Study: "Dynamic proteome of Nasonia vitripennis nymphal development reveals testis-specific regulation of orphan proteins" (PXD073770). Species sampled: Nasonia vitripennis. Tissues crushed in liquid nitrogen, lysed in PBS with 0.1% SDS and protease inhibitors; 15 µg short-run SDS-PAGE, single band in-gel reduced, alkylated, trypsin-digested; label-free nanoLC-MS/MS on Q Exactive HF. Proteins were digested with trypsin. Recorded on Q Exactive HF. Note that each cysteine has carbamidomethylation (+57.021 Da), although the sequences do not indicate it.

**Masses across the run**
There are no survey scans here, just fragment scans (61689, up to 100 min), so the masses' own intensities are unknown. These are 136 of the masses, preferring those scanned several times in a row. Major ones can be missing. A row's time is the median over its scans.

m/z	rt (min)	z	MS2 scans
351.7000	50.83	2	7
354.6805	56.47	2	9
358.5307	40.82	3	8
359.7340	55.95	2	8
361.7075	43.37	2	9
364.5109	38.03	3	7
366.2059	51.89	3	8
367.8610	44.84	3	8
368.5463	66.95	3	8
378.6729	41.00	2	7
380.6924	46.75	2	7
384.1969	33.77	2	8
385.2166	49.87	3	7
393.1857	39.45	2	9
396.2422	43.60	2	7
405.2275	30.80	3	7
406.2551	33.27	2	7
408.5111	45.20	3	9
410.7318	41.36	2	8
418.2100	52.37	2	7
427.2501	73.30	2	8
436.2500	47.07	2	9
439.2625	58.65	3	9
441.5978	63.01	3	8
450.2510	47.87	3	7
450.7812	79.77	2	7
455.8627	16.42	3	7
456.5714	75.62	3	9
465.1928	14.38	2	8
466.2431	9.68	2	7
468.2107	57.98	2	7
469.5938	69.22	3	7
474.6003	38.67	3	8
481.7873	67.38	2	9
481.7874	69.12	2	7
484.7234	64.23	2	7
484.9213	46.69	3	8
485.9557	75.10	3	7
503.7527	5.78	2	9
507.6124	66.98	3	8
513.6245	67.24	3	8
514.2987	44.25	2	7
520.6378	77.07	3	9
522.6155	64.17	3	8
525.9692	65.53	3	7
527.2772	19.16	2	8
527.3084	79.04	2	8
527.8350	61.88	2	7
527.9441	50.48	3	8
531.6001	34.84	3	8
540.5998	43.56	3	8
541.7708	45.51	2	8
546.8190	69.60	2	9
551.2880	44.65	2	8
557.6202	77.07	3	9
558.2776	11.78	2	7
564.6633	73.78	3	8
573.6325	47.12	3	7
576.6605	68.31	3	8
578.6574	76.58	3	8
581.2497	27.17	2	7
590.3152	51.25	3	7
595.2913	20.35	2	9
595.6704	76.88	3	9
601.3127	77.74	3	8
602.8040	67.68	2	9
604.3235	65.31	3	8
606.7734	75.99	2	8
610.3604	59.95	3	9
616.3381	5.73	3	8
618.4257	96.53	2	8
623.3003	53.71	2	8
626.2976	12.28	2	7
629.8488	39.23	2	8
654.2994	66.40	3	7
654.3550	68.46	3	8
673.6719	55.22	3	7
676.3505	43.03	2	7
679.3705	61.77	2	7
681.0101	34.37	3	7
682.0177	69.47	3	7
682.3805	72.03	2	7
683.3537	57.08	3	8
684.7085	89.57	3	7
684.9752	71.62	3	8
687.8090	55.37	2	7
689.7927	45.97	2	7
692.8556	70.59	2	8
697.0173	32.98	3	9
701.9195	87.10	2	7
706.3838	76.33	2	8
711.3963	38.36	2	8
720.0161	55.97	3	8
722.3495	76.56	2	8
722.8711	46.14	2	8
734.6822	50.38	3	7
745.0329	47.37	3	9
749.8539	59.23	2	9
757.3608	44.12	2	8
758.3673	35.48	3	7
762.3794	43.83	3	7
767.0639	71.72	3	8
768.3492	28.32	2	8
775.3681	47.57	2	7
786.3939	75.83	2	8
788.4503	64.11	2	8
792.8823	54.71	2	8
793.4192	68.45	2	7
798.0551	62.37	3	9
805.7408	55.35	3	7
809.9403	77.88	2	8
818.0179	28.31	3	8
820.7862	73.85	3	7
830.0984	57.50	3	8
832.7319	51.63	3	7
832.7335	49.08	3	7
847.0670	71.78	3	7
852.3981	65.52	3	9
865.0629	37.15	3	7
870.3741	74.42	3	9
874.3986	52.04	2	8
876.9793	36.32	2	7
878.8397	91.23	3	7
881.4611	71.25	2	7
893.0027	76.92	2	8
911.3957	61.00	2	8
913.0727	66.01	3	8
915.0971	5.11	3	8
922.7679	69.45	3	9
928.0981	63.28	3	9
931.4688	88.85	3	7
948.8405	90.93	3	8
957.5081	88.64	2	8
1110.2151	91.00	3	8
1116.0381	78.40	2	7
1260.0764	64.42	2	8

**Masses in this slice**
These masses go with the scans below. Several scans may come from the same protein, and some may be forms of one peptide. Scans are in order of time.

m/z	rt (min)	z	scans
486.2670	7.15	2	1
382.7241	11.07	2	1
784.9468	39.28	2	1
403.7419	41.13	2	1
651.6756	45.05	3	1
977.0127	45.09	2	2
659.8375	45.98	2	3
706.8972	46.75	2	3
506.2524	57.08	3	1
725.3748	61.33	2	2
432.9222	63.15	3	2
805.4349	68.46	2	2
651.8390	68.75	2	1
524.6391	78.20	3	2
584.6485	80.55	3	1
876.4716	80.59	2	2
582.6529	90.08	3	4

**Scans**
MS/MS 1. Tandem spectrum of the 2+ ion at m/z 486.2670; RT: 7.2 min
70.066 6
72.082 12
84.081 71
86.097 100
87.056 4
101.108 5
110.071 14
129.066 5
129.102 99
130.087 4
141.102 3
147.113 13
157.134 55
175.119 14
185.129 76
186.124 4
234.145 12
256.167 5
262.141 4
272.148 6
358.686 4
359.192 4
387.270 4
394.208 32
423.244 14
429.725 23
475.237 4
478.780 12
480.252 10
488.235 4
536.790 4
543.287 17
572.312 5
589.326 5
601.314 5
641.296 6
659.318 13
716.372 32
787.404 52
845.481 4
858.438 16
Proposed sequence: IAAGSGRPDK
Assignment confidence: firm, 99%
Other candidates: none in contention
Peaks accounted for: 86.10 -> Imm-L/I, 129.10 -> y1-H2O, 185.13 -> b2, 84.08 -> Imm-K-NH3, 157.13 -> a2, 787.40 -> y8, 394.21 -> y8^2, 716.37 -> y7, 429.73 -> y9^2, 858.44 -> y9, 147.11 -> y1, 70.07 -> Imm-P, 572.31 -> y5, 256.17 -> b3, 101.11 -> Imm-K, 129.07 -> int AG, 262.14 -> y2, 130.09 -> y1-NH3, 359.19 -> y3, 358.69 -> y7^2

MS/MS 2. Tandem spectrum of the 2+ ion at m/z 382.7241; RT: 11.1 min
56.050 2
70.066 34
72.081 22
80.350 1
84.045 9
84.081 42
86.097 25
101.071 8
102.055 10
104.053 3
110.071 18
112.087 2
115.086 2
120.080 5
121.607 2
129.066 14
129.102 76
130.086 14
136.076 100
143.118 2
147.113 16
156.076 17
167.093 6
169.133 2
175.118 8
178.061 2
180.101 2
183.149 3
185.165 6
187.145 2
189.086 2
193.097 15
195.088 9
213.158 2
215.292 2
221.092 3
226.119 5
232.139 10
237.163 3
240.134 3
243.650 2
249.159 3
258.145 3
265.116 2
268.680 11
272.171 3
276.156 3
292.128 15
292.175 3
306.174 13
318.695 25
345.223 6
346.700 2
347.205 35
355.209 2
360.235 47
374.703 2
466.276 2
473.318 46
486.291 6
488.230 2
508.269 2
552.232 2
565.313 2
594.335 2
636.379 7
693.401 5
Proposed sequence: AGYLGRK
Assignment confidence: firm, 99%
Other candidates: none in contention
Peaks accounted for: 136.08 -> Imm-Y, 129.10 -> y1-H2O, 360.24 -> y3, 473.32 -> y4, 84.08 -> Imm-K-NH3, 347.21 -> y6^2, 318.70 -> y5^2, 86.10 -> Imm-L/I, 147.11 -> y1, 193.10 -> int GY-CO, 292.13 -> b3, 129.07 -> b2, 130.09 -> y1-NH3, 101.07 -> a2, 636.38 -> y5, 693.40 -> y6, 221.09 -> int GY, 237.16 -> y4^2, 112.09 -> Imm-R-NH3

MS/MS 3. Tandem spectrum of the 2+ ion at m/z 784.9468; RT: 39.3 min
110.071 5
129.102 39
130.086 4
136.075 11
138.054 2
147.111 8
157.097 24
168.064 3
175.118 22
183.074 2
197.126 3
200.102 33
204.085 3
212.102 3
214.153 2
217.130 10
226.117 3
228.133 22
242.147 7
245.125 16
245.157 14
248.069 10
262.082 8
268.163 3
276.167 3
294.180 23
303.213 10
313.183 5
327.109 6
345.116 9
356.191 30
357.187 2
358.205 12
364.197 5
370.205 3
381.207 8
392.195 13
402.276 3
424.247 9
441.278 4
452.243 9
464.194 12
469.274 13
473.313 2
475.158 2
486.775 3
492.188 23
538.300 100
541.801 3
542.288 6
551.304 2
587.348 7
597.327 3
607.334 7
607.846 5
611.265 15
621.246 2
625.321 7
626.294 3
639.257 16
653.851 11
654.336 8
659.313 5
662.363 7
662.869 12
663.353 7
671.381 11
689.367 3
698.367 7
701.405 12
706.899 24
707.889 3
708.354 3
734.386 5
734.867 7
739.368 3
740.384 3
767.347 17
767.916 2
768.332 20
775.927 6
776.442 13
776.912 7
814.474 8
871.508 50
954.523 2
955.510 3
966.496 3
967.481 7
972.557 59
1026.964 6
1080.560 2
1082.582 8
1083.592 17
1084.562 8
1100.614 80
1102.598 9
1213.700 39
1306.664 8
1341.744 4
Proposed sequence: GVAQIQTGLNNAVKR
Assignment confidence: firm, 99%
Other candidates: none in contention
Peaks accounted for: 1100.61 -> y10, 972.56 -> y9, 871.51 -> y8, 129.10 -> a2, 1213.70 -> y11, 200.10 -> int AQ, 356.19 -> b4, 157.10 -> b2, 706.90 -> y13^2, 175.12 -> y1, 228.13 -> b3, 1083.59 -> y10-NH3, 776.44 -> p-NH3^2, 469.27 -> b5, 662.87 -> y12-NH3^2, 701.41 -> y6, 671.38 -> y12^2, 303.21 -> y2, 452.24 -> b5-NH3, 814.47 -> y7, 242.15 -> int QI, 775.93 -> p-H2O^2, 542.29 -> y10-NH3^2, 441.28 -> a5, 1341.74 -> y12, 370.21 -> int QIQ, 541.80 -> y10-H2O^2, 597.33 -> b6, 689.37 -> b14-NH3^2, 402.28 -> y3, 486.78 -> y9^2, 473.31 -> y4, 214.15 -> int QI-CO

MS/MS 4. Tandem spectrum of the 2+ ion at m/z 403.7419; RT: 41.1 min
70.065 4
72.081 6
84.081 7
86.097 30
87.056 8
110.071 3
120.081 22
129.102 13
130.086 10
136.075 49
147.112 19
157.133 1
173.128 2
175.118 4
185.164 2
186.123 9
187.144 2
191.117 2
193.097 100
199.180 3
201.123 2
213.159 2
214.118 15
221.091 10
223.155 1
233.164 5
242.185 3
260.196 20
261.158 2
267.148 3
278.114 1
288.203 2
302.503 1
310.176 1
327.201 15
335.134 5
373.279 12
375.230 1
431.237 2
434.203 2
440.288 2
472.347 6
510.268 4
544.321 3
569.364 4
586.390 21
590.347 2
Proposed sequence: GYNVILK
Assignment confidence: firm, 99%
Other candidates: none in contention
Peaks accounted for: 193.10 -> a2, 136.08 -> Imm-Y, 86.10 -> Imm-L/I, 586.39 -> y5, 260.20 -> y2, 147.11 -> y1, 214.12 -> int NV, 327.20 -> int NVI, 129.10 -> y1-H2O, 373.28 -> y3, 221.09 -> b2, 130.09 -> y1-NH3, 186.12 -> int NV-CO, 87.06 -> Imm-N, 84.08 -> Imm-K-NH3, 472.35 -> y4, 72.08 -> Imm-V, 335.13 -> b3, 569.36 -> y5-NH3, 242.19 -> y2-H2O, 213.16 -> int VI, 185.16 -> int VI-CO, 434.20 -> b4, 440.29 -> int NVIL, 375.23 -> y6^2, 278.11 -> int YN

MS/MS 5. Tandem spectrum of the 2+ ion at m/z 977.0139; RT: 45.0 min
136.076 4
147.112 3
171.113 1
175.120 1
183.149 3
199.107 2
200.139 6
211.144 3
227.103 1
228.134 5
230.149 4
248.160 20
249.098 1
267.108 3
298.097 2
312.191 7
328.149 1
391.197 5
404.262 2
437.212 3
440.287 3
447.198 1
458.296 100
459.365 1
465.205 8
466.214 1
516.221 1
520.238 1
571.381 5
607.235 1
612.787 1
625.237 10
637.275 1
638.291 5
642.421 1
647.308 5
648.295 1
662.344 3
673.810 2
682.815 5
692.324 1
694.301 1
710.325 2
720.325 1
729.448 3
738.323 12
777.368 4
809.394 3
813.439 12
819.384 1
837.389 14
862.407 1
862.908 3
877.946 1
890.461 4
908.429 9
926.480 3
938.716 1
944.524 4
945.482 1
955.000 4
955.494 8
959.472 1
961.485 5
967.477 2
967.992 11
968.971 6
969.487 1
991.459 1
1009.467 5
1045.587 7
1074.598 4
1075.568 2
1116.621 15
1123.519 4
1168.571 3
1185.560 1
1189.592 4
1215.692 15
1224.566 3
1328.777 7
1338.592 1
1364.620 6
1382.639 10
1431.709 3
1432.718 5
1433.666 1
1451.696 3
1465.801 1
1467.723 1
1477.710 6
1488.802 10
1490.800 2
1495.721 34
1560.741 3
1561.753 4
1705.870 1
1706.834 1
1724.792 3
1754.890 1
Proposed sequence: TPEHCIVATNTSAIPITK
Assignment confidence: firm, 99%
Other candidates: none in contention
Peaks accounted for: 458.30 -> y4, 1495.72 -> b14, 248.16 -> y2, 1116.62 -> y11, 1215.69 -> y12, 837.39 -> b7, 738.32 -> b6, 813.44 -> y15^2, 967.99 -> p-H2O^2, 1488.80 -> y14, 1382.64 -> b13, 625.24 -> b5, 908.43 -> b8, 465.21 -> b4, 1328.78 -> y13, 312.19 -> int PIT, 1045.59 -> y10, 1477.71 -> b14-H2O, 1364.62 -> b13-H2O, 571.38 -> y5, 1009.47 -> b9, 682.82 -> b13-H2O^2, 1123.52 -> b10, 230.15 -> y2-H2O, 926.48 -> y17^2, 440.29 -> y4-H2O, 183.15 -> int IP-CO, 1224.57 -> b11, 267.11 -> int EH, 211.14 -> int IP, 437.21 -> a4, 147.11 -> y1, 729.45 -> y7, 809.39 -> a7, 710.33 -> a6, 298.10 -> int HC, 199.11 -> b2, 1467.72 -> a14, 612.79 -> b11^2, 1705.87 -> b16, 447.20 -> b4-H2O, 171.11 -> a2, 607.24 -> b5-H2O, 642.42 -> y6, 877.95 -> y16^2, 328.15 -> b3, 819.38 -> b7-H2O, 991.46 -> b9-H2O, 1754.89 -> y16, 227.10 -> int PE, 249.10 -> int EH-H2O, 637.28 -> int PEHCI

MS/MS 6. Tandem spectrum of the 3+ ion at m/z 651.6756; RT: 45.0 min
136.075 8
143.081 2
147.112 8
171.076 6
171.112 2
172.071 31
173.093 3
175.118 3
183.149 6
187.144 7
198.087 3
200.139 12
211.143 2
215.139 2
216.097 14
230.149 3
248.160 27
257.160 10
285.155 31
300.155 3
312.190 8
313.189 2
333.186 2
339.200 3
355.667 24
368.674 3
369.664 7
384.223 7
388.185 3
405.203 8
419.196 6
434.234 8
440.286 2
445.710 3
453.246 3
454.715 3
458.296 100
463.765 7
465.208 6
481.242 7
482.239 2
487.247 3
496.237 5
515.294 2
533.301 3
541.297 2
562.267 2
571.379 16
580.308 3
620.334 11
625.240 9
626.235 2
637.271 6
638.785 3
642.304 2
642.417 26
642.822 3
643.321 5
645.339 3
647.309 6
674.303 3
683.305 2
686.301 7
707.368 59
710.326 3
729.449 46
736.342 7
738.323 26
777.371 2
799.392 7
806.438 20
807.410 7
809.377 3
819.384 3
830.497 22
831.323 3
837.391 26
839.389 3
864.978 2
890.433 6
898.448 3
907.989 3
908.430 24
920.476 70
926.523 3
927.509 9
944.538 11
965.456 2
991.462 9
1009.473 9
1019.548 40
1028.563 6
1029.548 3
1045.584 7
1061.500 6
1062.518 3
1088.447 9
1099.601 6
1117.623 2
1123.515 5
The same neutral mass as scan 5, in a different charge state and at about the same time. Shared peaks include that scan's b10, y1, y2, y4, y5, y6, y7 and y10.
Proposed sequence: TPEHCIVATNTSAIPITK
Assignment confidence: firm, 99%
Other candidates: none in contention
Peaks accounted for: 458.30 -> y4, 729.45 -> y7, 248.16 -> y2, 738.32 -> b6, 642.42 -> y6, 837.39 -> b7, 908.43 -> b8, 830.50 -> y8, 571.38 -> y5, 216.10 -> int TN, 944.54 -> y9, 625.24 -> b5, 1009.47 -> b9, 991.46 -> b9-H2O, 927.51 -> y9-NH3, 312.19 -> int PIT, 147.11 -> y1, 187.14 -> int IT-CO, 736.34 -> int PEHCIV, 1045.58 -> y10, 463.77 -> y9-H2O^2, 369.66 -> b6^2, 637.27 -> int PEHCI, 1028.56 -> y10-NH3, 419.20 -> b7^2, 1099.60 -> y11-NH3, 183.15 -> int IP-CO, 465.21 -> b4, 1123.52 -> b10, 496.24 -> b9-H2O^2, 926.52 -> y9-H2O, 710.33 -> a6, 198.09 -> int TN-H2O, 300.16 -> a3, 173.09 -> int AT, 230.15 -> y2-H2O, 819.38 -> b7-H2O, 454.72 -> b8^2, 445.71 -> b8-H2O^2, 562.27 -> b10^2, 440.29 -> y4-H2O, 171.11 -> a2, 683.31 -> b13-NH3^2, 211.14 -> int IP, 215.14 -> int IT

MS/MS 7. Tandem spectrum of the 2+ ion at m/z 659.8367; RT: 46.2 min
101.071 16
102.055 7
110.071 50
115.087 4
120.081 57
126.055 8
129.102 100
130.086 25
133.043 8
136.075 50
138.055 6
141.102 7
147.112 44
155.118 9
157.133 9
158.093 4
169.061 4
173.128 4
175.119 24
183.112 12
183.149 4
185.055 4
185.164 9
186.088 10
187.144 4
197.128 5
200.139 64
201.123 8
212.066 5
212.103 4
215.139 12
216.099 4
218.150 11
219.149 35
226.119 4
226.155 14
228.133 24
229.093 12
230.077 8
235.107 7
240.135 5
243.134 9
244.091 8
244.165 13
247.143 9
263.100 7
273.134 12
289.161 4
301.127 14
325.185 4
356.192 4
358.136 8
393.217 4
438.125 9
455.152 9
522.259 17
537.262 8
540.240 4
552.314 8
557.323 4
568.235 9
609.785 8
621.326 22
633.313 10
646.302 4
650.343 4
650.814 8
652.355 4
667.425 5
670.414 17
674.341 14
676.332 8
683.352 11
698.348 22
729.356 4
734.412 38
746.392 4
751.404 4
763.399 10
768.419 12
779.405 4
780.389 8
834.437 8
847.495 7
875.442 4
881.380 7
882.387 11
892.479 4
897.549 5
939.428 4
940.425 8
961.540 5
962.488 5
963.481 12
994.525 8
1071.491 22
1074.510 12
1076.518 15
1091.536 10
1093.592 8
Proposed sequence: GGNENILVEM[+15.9949]VK
Assignment confidence: firm, 99%
Other candidates: none in contention
Peaks accounted for: 129.10 -> y1-H2O, 147.11 -> y1, 734.41 -> y6, 130.09 -> y1-NH3, 698.35 -> b7, 621.33 -> y5, 522.26 -> y4, 670.41 -> y6-CH4SO, 229.09 -> b3, 568.24 -> b6-NH3, 455.15 -> b5-NH3, 358.14 -> b4, 780.39 -> b8-NH3, 102.06 -> Imm-E, 847.50 -> y7, 212.07 -> b3-NH3, 961.54 -> y8, 779.41 -> b8-H2O, 393.22 -> y3
Another precursor seems to contribute: NIQEAGTDVIMK/2 at m/z 659.84, with 228.13 -> b2, 356.19 -> b3, 763.40 -> y7, 834.44 -> y8, 963.48 -> y9, 1091.54 -> y10

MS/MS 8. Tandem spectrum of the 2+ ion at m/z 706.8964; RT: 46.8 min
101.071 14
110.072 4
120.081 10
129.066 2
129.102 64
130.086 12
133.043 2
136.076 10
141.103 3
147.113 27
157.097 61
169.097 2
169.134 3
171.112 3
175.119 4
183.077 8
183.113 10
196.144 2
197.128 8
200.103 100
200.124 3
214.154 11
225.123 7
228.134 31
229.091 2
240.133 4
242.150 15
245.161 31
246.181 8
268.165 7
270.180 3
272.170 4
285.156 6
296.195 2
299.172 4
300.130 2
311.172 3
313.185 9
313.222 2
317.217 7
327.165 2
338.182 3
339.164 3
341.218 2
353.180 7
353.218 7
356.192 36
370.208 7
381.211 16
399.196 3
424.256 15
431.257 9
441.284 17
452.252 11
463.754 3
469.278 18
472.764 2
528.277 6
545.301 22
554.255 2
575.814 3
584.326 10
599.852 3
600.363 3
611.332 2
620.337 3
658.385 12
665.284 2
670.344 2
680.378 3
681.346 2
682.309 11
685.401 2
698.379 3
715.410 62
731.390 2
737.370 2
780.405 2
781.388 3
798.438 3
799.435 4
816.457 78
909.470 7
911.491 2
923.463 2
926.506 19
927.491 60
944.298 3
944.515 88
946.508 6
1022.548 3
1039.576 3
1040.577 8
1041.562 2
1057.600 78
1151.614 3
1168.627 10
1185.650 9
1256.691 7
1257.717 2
Against scan 3, this peptide measures about 156.10 Da lighter. Recurring here: that scan's b2, b3, b4 and b5. Moved by the same mass: that scan's y2 to 147.11 (y1 here), y3 to 246.18 (y2 here), y4 to 317.22 (y3 here), y6 to 545.30 (y5 here), y7 to 658.39 (y6 here).
Proposed sequence: GVAQIQTGLNNAVK
Assignment confidence: firm, 99%
Other candidates: none in contention
Peaks accounted for: 200.10 -> int AQ, 944.52 -> y9, 816.46 -> y8, 1057.60 -> y10, 129.10 -> a2, 715.41 -> y7, 157.10 -> b2, 927.49 -> y9-NH3, 356.19 -> b4, 228.13 -> b3, 147.11 -> y1, 545.30 -> y5, 926.51 -> y9-H2O, 469.28 -> b5, 441.28 -> a5, 242.15 -> int QI, 101.07 -> Imm-Q, 130.09 -> y1-NH3, 658.39 -> y6, 452.25 -> b5-NH3, 214.15 -> int QI-CO, 1168.63 -> y11-NH3, 584.33 -> y11-H2O^2, 1185.65 -> y11, 313.19 -> int AQI, 431.26 -> y4, 1040.58 -> y10-NH3, 246.18 -> y2, 317.22 -> y3, 370.21 -> int QIQ, 1256.69 -> y12, 285.16 -> int GLN, 528.28 -> y5-NH3, 799.44 -> y8-NH3, 299.17 -> int VAQ, 463.75 -> y9-H2O^2, 798.44 -> y8-H2O, 339.16 -> b4-NH3, 338.18 -> b4-H2O, 1039.58 -> y10-H2O, 171.11 -> int VA, 698.38 -> b7, 399.20 -> int GLNN, 620.34 -> y12-NH3^2, 680.38 -> b7-H2O, 472.76 -> y9^2, 229.09 -> int NN, 300.13 -> int NNA

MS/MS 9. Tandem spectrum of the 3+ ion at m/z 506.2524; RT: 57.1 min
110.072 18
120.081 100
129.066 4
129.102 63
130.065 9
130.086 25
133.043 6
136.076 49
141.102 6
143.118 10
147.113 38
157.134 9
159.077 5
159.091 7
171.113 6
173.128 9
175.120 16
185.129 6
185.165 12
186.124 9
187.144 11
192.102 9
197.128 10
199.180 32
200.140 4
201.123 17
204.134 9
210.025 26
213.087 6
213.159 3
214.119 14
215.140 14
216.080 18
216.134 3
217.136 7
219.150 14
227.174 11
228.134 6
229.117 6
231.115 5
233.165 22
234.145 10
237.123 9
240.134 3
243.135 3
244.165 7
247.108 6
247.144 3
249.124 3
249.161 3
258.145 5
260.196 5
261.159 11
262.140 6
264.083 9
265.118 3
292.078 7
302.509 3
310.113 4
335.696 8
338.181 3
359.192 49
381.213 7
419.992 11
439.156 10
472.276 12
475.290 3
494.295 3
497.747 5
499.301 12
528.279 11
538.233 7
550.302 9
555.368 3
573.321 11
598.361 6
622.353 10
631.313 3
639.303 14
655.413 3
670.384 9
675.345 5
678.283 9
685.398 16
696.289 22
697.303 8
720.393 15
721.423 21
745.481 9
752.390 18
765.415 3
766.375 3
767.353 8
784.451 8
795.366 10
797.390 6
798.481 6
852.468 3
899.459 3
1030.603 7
Proposed sequence: DGHEVTGVFTIPDK at M+2
Assignment confidence: good, 90%
Other candidates: none in contention
Peaks accounted for: 120.08 -> Imm-F, 129.10 -> y1-H2O, 359.19 -> y3, 147.11 -> y1, 130.09 -> y1-NH3, 696.29 -> b7, 110.07 -> Imm-H, 720.39 -> y6, 472.28 -> y4, 573.32 -> y5, 795.37 -> b8, 439.16 -> b4, 678.28 -> b7-H2O, 538.23 -> b5, 262.14 -> y2, 258.15 -> int VTG, 310.11 -> b3, 240.13 -> int VTG-H2O

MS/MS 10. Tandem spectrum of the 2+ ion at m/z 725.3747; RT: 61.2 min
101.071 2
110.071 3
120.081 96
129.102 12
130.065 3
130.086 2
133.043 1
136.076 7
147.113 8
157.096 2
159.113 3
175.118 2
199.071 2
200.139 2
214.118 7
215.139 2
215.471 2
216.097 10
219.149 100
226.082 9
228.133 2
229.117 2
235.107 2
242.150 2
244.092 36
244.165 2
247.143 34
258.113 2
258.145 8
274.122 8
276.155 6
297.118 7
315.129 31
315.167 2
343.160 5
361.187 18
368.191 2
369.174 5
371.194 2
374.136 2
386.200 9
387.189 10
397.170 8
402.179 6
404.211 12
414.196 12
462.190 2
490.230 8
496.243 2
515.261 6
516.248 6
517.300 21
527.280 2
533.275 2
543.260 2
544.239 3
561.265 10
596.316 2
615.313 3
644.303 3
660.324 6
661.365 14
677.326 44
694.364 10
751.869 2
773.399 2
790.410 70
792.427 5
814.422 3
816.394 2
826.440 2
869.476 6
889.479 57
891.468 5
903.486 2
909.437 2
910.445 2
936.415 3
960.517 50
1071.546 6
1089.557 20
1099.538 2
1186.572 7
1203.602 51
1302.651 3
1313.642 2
Proposed sequence: FVNEAVLCLQEK
Assignment confidence: firm, 99%
Other candidates: none in contention
Peaks accounted for: 219.15 -> a2, 120.08 -> Imm-F, 790.41 -> y6, 889.48 -> y7, 1203.60 -> y10, 960.52 -> y8, 677.33 -> y5, 244.09 -> int NE, 247.14 -> b2, 315.13 -> int NEA, 517.30 -> y4, 1089.56 -> y9, 361.19 -> b3, 129.10 -> y1-H2O, 404.21 -> y3, 414.20 -> int VNEA, 216.10 -> int NE-CO, 561.27 -> b5, 387.19 -> y3-NH3, 386.20 -> y3-H2O, 226.08 -> int NE-H2O, 258.15 -> y2-H2O, 274.12 -> int LC, 147.11 -> y1, 490.23 -> b4, 214.12 -> int VN, 1186.57 -> y10-NH3, 297.12 -> int NEA-H2O, 1071.55 -> y9-H2O, 276.16 -> y2, 515.26 -> int LCLQ, 402.18 -> int CLQ, 343.16 -> int VNE, 544.24 -> b5-NH3, 101.07 -> Imm-Q, 543.26 -> b5-H2O, 130.09 -> y1-NH3, 371.19 -> int LQE, 242.15 -> int LQ, 133.04 -> Imm-C(cam)

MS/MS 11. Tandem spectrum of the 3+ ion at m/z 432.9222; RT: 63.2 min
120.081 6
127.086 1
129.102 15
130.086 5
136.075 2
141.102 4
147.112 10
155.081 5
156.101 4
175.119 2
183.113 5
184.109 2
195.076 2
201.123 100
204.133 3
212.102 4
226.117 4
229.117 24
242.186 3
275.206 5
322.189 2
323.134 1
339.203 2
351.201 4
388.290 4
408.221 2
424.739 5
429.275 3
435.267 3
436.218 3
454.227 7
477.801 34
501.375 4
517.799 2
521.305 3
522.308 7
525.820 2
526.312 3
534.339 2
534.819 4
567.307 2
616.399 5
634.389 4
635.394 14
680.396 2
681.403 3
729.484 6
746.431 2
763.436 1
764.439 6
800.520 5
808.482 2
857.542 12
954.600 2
Proposed sequence: DINPGALDILKK
Assignment confidence: firm, 99%
Other candidates: none in contention
Peaks accounted for: 201.12 -> a2, 477.80 -> y9^2, 229.12 -> b2, 129.10 -> y1-H2O, 857.54 -> y8, 147.11 -> y1, 454.23 -> int PGALD, 729.48 -> y6, 616.40 -> y5, 275.21 -> y2, 800.52 -> y7, 130.09 -> y1-NH3, 155.08 -> int PG, 501.38 -> y4, 226.12 -> int PGA, 534.82 -> y10^2, 212.10 -> int NP, 388.29 -> y3, 242.19 -> int LK, 429.28 -> y8^2, 526.31 -> y10-NH3^2, 339.20 -> int PGAL, 184.11 -> int NP-CO, 525.82 -> y10-H2O^2, 954.60 -> y9, 567.31 -> b11-NH3^2, 127.09 -> int PG-CO
Another precursor seems to contribute: VEIGLFGK/2 at m/z 431.75, with 204.13 -> y2, 351.20 -> y3, 521.31 -> y5, 634.39 -> y6, 763.44 -> y7

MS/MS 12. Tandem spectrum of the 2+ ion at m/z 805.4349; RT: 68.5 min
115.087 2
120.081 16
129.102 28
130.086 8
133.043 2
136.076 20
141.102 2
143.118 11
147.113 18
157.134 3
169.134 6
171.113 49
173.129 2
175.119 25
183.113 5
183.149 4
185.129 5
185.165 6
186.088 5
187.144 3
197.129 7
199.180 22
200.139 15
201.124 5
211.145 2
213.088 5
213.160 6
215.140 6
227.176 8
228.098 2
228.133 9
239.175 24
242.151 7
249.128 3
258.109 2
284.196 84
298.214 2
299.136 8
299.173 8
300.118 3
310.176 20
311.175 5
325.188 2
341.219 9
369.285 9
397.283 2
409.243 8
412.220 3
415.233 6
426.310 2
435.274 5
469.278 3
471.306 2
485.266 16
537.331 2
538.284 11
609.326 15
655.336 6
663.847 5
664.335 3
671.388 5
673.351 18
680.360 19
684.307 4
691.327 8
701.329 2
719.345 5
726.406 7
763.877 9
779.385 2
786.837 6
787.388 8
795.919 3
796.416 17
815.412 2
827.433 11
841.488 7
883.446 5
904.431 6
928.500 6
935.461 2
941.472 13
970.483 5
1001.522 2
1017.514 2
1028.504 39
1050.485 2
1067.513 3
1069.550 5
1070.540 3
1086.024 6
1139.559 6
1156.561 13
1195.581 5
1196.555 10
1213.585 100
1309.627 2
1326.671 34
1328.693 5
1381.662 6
Proposed sequence: VAIIGQSNFAAEVYK
Assignment confidence: firm, 99%
Other candidates: none in contention
Peaks accounted for: 1213.59 -> y11, 284.20 -> b3, 171.11 -> b2, 1028.50 -> y9, 1326.67 -> y12, 129.10 -> y1-H2O, 199.18 -> int II-CO, 310.18 -> y2, 136.08 -> Imm-Y, 680.36 -> y6, 147.11 -> y1, 120.08 -> Imm-F, 609.33 -> y5, 941.47 -> y8, 1156.56 -> y10, 538.28 -> y4, 143.12 -> a2, 827.43 -> y7, 1196.56 -> y11-NH3, 369.29 -> a4, 409.24 -> y3, 227.18 -> int II, 299.17 -> int IGQ, 130.09 -> y1-NH3, 186.09 -> int GQ, 185.13 -> int AI, 1195.58 -> y11-H2O, 663.85 -> y12^2, 157.13 -> int AI-CO, 397.28 -> b4, 298.21 -> int AII, 1309.63 -> y12-NH3

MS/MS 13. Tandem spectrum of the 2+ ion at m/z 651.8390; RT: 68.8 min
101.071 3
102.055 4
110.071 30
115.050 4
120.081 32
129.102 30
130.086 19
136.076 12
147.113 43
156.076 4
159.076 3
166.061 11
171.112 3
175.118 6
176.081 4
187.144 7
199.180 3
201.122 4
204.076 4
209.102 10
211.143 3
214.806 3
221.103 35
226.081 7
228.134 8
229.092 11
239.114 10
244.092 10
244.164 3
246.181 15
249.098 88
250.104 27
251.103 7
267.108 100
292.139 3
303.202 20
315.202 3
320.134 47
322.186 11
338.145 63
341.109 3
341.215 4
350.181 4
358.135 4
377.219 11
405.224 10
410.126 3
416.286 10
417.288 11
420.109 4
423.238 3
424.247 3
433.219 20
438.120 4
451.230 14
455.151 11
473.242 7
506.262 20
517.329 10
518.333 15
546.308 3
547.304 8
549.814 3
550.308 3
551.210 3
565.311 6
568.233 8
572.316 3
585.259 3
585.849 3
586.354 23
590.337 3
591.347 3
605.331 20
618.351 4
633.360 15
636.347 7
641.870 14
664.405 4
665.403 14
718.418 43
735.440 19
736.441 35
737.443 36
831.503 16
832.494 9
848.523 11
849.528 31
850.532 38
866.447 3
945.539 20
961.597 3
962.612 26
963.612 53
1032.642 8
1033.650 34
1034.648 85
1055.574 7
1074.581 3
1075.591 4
Against scan 7, the neutral mass is about 16.00 Da lighter. The peaks in common include scan 7's b3, b4 and y1. Moved by the same mass: that scan's y3 to 377.22, y4 to 506.26, y5 to 605.33, y6 to 718.42, y7 to 831.50.
Proposed sequence: GGNENILVEMVK
Assignment confidence: firm, 99%
Other candidates: none in contention
Peaks accounted for: 718.42 -> y6, 147.11 -> y1, 129.10 -> y1-H2O, 945.54 -> y8, 605.33 -> y5, 506.26 -> y4, 130.09 -> y1-NH3, 831.50 -> y7, 246.18 -> y2, 455.15 -> b5-NH3, 377.22 -> y3, 229.09 -> b3, 568.23 -> b6-NH3, 102.06 -> Imm-E, 358.14 -> b4, 1075.59 -> y9 M+1, 115.05 -> b2, 585.26 -> b6, 341.11 -> b4-NH3, 1074.58 -> y9

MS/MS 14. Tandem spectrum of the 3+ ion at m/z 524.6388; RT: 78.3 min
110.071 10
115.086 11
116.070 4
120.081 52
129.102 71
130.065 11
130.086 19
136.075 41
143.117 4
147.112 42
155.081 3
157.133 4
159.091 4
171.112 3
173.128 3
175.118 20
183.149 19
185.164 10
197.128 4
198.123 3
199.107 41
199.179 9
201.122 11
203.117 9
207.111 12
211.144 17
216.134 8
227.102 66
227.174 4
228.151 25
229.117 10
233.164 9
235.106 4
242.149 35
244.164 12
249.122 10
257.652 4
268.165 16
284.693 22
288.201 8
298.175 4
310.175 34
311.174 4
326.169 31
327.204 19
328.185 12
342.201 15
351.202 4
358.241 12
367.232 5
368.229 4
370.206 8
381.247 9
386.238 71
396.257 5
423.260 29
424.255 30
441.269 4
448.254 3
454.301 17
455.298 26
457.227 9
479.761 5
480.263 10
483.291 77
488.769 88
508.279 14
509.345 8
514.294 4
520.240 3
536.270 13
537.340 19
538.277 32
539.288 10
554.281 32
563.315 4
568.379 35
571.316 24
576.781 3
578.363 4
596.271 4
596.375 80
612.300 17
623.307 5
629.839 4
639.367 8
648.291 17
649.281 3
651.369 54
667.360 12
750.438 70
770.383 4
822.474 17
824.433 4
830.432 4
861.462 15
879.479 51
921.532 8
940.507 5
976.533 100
Proposed sequence: SKGLPLPEVLDLYK
Assignment confidence: firm, 99%
Other candidates: none in contention
Peaks accounted for: 976.53 -> y8, 488.77 -> y8^2, 596.38 -> b6, 483.29 -> b5, 129.10 -> y1-H2O, 386.24 -> b4, 750.44 -> y6, 227.10 -> int PE, 651.37 -> y5, 879.48 -> y7, 147.11 -> y1, 136.08 -> Imm-Y, 199.11 -> b2-NH3, 568.38 -> a6, 242.15 -> b5^2, 310.18 -> y2, 554.28 -> int PEVLD, 326.17 -> int PEV, 423.26 -> y3, 455.30 -> a5, 130.09 -> y1-NH3, 183.15 -> int LP-CO, 211.14 -> int LP, 822.47 -> b8, 268.17 -> int GLP, 342.20 -> int EVL, 861.46 -> y7-H2O, 667.36 -> int PEVLDL, 358.24 -> a4, 328.19 -> int VLD, 201.12 -> int EV-CO, 229.12 -> int EV, 381.25 -> int GLPL, 457.23 -> int EVLD, 216.13 -> b2, 921.53 -> b9, 396.26 -> int KGLP, 479.76 -> y8-H2O^2, 578.36 -> b6-H2O, 368.23 -> b4-H2O, 143.12 -> int GL-CO, 441.27 -> int VLDL, 171.11 -> int GL, 198.12 -> b2-H2O

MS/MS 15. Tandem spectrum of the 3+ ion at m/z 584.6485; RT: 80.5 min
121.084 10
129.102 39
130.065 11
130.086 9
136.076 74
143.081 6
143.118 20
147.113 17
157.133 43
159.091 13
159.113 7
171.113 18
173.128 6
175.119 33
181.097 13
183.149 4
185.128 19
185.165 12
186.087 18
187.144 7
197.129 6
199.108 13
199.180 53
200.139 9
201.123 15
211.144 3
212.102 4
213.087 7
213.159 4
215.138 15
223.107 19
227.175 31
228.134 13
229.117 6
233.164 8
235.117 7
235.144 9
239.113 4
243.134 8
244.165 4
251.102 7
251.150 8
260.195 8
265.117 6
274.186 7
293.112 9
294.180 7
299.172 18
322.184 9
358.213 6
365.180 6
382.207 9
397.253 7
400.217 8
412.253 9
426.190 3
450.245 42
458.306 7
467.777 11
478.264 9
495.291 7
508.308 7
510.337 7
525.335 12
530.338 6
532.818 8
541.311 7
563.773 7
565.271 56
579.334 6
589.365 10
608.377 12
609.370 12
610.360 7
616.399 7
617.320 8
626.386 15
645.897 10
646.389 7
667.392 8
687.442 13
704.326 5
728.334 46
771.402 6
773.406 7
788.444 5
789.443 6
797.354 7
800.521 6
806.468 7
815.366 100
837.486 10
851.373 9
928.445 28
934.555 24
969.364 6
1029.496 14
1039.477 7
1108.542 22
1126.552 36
Proposed sequence: LLANLTPTLSYDQFR
Assignment confidence: firm, 99%
Other candidates: none in contention
Peaks accounted for: 815.37 -> y6, 136.08 -> Imm-Y, 565.27 -> y4, 199.18 -> a2, 728.33 -> y5, 157.13 -> int LA-CO, 450.25 -> y3, 1126.55 -> y9, 175.12 -> y1, 227.18 -> b2, 928.45 -> y7, 1108.54 -> y9-H2O, 185.13 -> int LA, 223.11 -> int SY-CO, 186.09 -> int AN, 171.11 -> int TP-CO, 299.17 -> int LAN, 201.12 -> int LS, 626.39 -> b6, 215.14 -> int LT, 1029.50 -> y8, 181.10 -> int TP-H2O, 199.11 -> int TP, 228.13 -> int NL, 608.38 -> b6-H2O, 525.34 -> b5, 200.14 -> int NL-CO, 412.25 -> b4, 322.18 -> y2, 400.22 -> int ANLT, 251.10 -> int SY, 806.47 -> b8-H2O, 797.35 -> y6-H2O, 187.14 -> int LT-CO, 563.77 -> y9^2, 508.31 -> b5-NH3, 173.13 -> int LS-CO, 197.13 -> int LT-H2O

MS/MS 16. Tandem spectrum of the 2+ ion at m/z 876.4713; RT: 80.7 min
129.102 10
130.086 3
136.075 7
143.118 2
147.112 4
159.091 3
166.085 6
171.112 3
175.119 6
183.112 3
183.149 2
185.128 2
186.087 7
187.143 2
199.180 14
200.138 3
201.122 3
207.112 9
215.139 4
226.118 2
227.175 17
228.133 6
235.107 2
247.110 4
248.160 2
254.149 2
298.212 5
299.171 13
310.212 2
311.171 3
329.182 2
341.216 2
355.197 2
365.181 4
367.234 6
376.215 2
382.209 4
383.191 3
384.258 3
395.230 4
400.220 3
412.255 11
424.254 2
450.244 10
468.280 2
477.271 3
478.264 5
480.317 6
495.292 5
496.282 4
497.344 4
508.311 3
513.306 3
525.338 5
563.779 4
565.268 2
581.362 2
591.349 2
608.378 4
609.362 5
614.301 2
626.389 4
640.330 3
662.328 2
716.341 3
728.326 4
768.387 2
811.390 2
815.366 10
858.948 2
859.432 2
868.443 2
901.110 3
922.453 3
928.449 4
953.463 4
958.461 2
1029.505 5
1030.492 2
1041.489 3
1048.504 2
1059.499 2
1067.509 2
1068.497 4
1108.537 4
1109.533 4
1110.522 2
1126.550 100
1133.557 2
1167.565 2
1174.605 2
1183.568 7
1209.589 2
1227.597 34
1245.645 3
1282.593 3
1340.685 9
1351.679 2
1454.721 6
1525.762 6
The same neutral mass as scan 15, at another charge and at about the same time. The peaks in common include that scan's y1, y3, y4, y6, y7, y8, y9 and y9^2.
Proposed sequence: LLANLTPTLSYDQFR
Assignment confidence: firm, 99%
Other candidates: none in contention
Peaks accounted for: 1126.55 -> y9, 1227.60 -> y10, 227.18 -> b2, 199.18 -> a2, 299.17 -> int LAN, 412.26 -> b4, 450.24 -> y3, 815.37 -> y6, 1340.69 -> y11, 186.09 -> int AN, 136.08 -> Imm-Y, 228.13 -> int NL, 175.12 -> y1, 1525.76 -> y13, 1454.72 -> y12, 609.36 -> b6-NH3, 525.34 -> b5, 1029.51 -> y8, 298.21 -> b3, 928.45 -> y7, 1109.53 -> y9-NH3, 215.14 -> int LT, 1108.54 -> y9-H2O, 395.23 -> b4-NH3, 626.39 -> b6, 563.78 -> y9^2, 497.34 -> a5, 608.38 -> b6-H2O, 508.31 -> b5-NH3, 384.26 -> a4, 200.14 -> int NL-CO, 400.22 -> int ANLT, 311.17 -> int NLT-H2O, 201.12 -> int LS, 183.11 -> int LS-H2O, 614.30 -> y10^2, 1209.59 -> y10-H2O, 329.18 -> int NLT, 185.13 -> int LA, 662.33 -> y11-NH3^2, 187.14 -> int LT-CO, 565.27 -> y4

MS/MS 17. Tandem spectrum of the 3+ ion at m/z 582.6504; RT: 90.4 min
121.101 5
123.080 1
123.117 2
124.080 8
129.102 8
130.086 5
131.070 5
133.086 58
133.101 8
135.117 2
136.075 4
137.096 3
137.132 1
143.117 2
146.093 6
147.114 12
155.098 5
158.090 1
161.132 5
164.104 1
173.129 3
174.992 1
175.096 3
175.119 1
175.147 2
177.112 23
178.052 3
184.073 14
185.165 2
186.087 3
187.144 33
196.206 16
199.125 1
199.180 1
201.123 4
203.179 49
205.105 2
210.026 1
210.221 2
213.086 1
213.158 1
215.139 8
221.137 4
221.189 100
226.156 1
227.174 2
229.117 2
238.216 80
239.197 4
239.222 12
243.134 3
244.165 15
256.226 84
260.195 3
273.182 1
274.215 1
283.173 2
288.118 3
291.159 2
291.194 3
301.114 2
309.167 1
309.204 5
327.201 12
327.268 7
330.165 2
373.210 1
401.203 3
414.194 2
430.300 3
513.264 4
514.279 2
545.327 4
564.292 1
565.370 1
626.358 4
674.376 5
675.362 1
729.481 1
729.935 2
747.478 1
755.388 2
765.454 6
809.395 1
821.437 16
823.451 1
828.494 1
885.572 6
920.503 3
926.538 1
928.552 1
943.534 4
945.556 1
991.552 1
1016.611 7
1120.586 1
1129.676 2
Proposed sequence: NADIVIEAVFEDLGIK
Assignment confidence: good, 90%
Other candidates: none in contention
Peaks accounted for: 821.44 -> y7, 147.11 -> y1, 129.10 -> y1-H2O, 674.38 -> y6, 130.09 -> y1-NH3, 513.26 -> b5, 545.33 -> y5, 626.36 -> b6, 260.20 -> y2, 430.30 -> y4, 920.50 -> y8, 186.09 -> b2, 414.19 -> b4, 301.11 -> b3, 755.39 -> b7, 991.55 -> y9, 809.40 -> b8-NH3, 158.09 -> a2, 1120.59 -> y10

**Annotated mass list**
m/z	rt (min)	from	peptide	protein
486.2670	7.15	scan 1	IAAGSGRPDK	Trifunctional enzyme subunit alpha, mitochondrial (A0A7M7GF85)
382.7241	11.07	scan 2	AGYLGRK	Trifunctional enzyme subunit alpha, mitochondrial (A0A7M7GF85)
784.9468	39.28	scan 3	GVAQIQTGLNNAVKR	Trifunctional enzyme subunit alpha, mitochondrial (A0A7M7GF85)
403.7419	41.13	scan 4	GYNVILK	Trifunctional enzyme subunit alpha, mitochondrial (A0A7M7GF85)
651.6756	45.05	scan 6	TPEHCIVATNTSAIPITK	Trifunctional enzyme subunit alpha, mitochondrial (A0A7M7GF85)
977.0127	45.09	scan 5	TPEHCIVATNTSAIPITK	Trifunctional enzyme subunit alpha, mitochondrial (A0A7M7GF85)
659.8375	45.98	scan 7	GGNENILVEM[+15.9949]VK	Trifunctional enzyme subunit alpha, mitochondrial (A0A7M7GF85)
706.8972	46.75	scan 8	GVAQIQTGLNNAVK	Trifunctional enzyme subunit alpha, mitochondrial (A0A7M7GF85)
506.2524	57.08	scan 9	DGHEVTGVFTIPDK at M+2	10-formyltetrahydrofolate dehydrogenase (A0A7M7G7T3)
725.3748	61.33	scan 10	FVNEAVLCLQEK	Trifunctional enzyme subunit alpha, mitochondrial (A0A7M7GF85)
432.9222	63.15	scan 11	DINPGALDILKK	Trifunctional enzyme subunit alpha, mitochondrial (A0A7M7GF85)
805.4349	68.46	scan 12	VAIIGQSNFAAEVYK	10-formyltetrahydrofolate dehydrogenase (A0A7M7G7T3)
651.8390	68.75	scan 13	GGNENILVEMVK	Trifunctional enzyme subunit alpha, mitochondrial (A0A7M7GF85)
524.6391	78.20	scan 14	SKGLPLPEVLDLYK	10-formyltetrahydrofolate dehydrogenase (A0A7M7G7T3)
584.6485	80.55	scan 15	LLANLTPTLSYDQFR	Trifunctional enzyme subunit alpha, mitochondrial (A0A7M7GF85)
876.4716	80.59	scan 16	LLANLTPTLSYDQFR	Trifunctional enzyme subunit alpha, mitochondrial (A0A7M7GF85)
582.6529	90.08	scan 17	NADIVIEAVFEDLGIK	Trifunctional enzyme subunit alpha, mitochondrial (A0A7M7GF85)

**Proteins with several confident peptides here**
- Scans 1, 2, 3, 4, 5, 6, 7, 8, 10, 11, 13, 15, 16 and 17: 11 peptides of Trifunctional enzyme subunit alpha, mitochondrial (A0A7M7GF85). These scans cover residues 386-392, 402-416, 427-457, 468-495, 615-633, 649-660 and 682-693 of its 765 residues.
- Scans 9, 12 and 14: 3 peptides of 10-formyltetrahydrofolate dehydrogenase (100119020, A0A7M7G7T3). These scans cover residues 6-20, 25-38 and 64-77 of its 902 residues.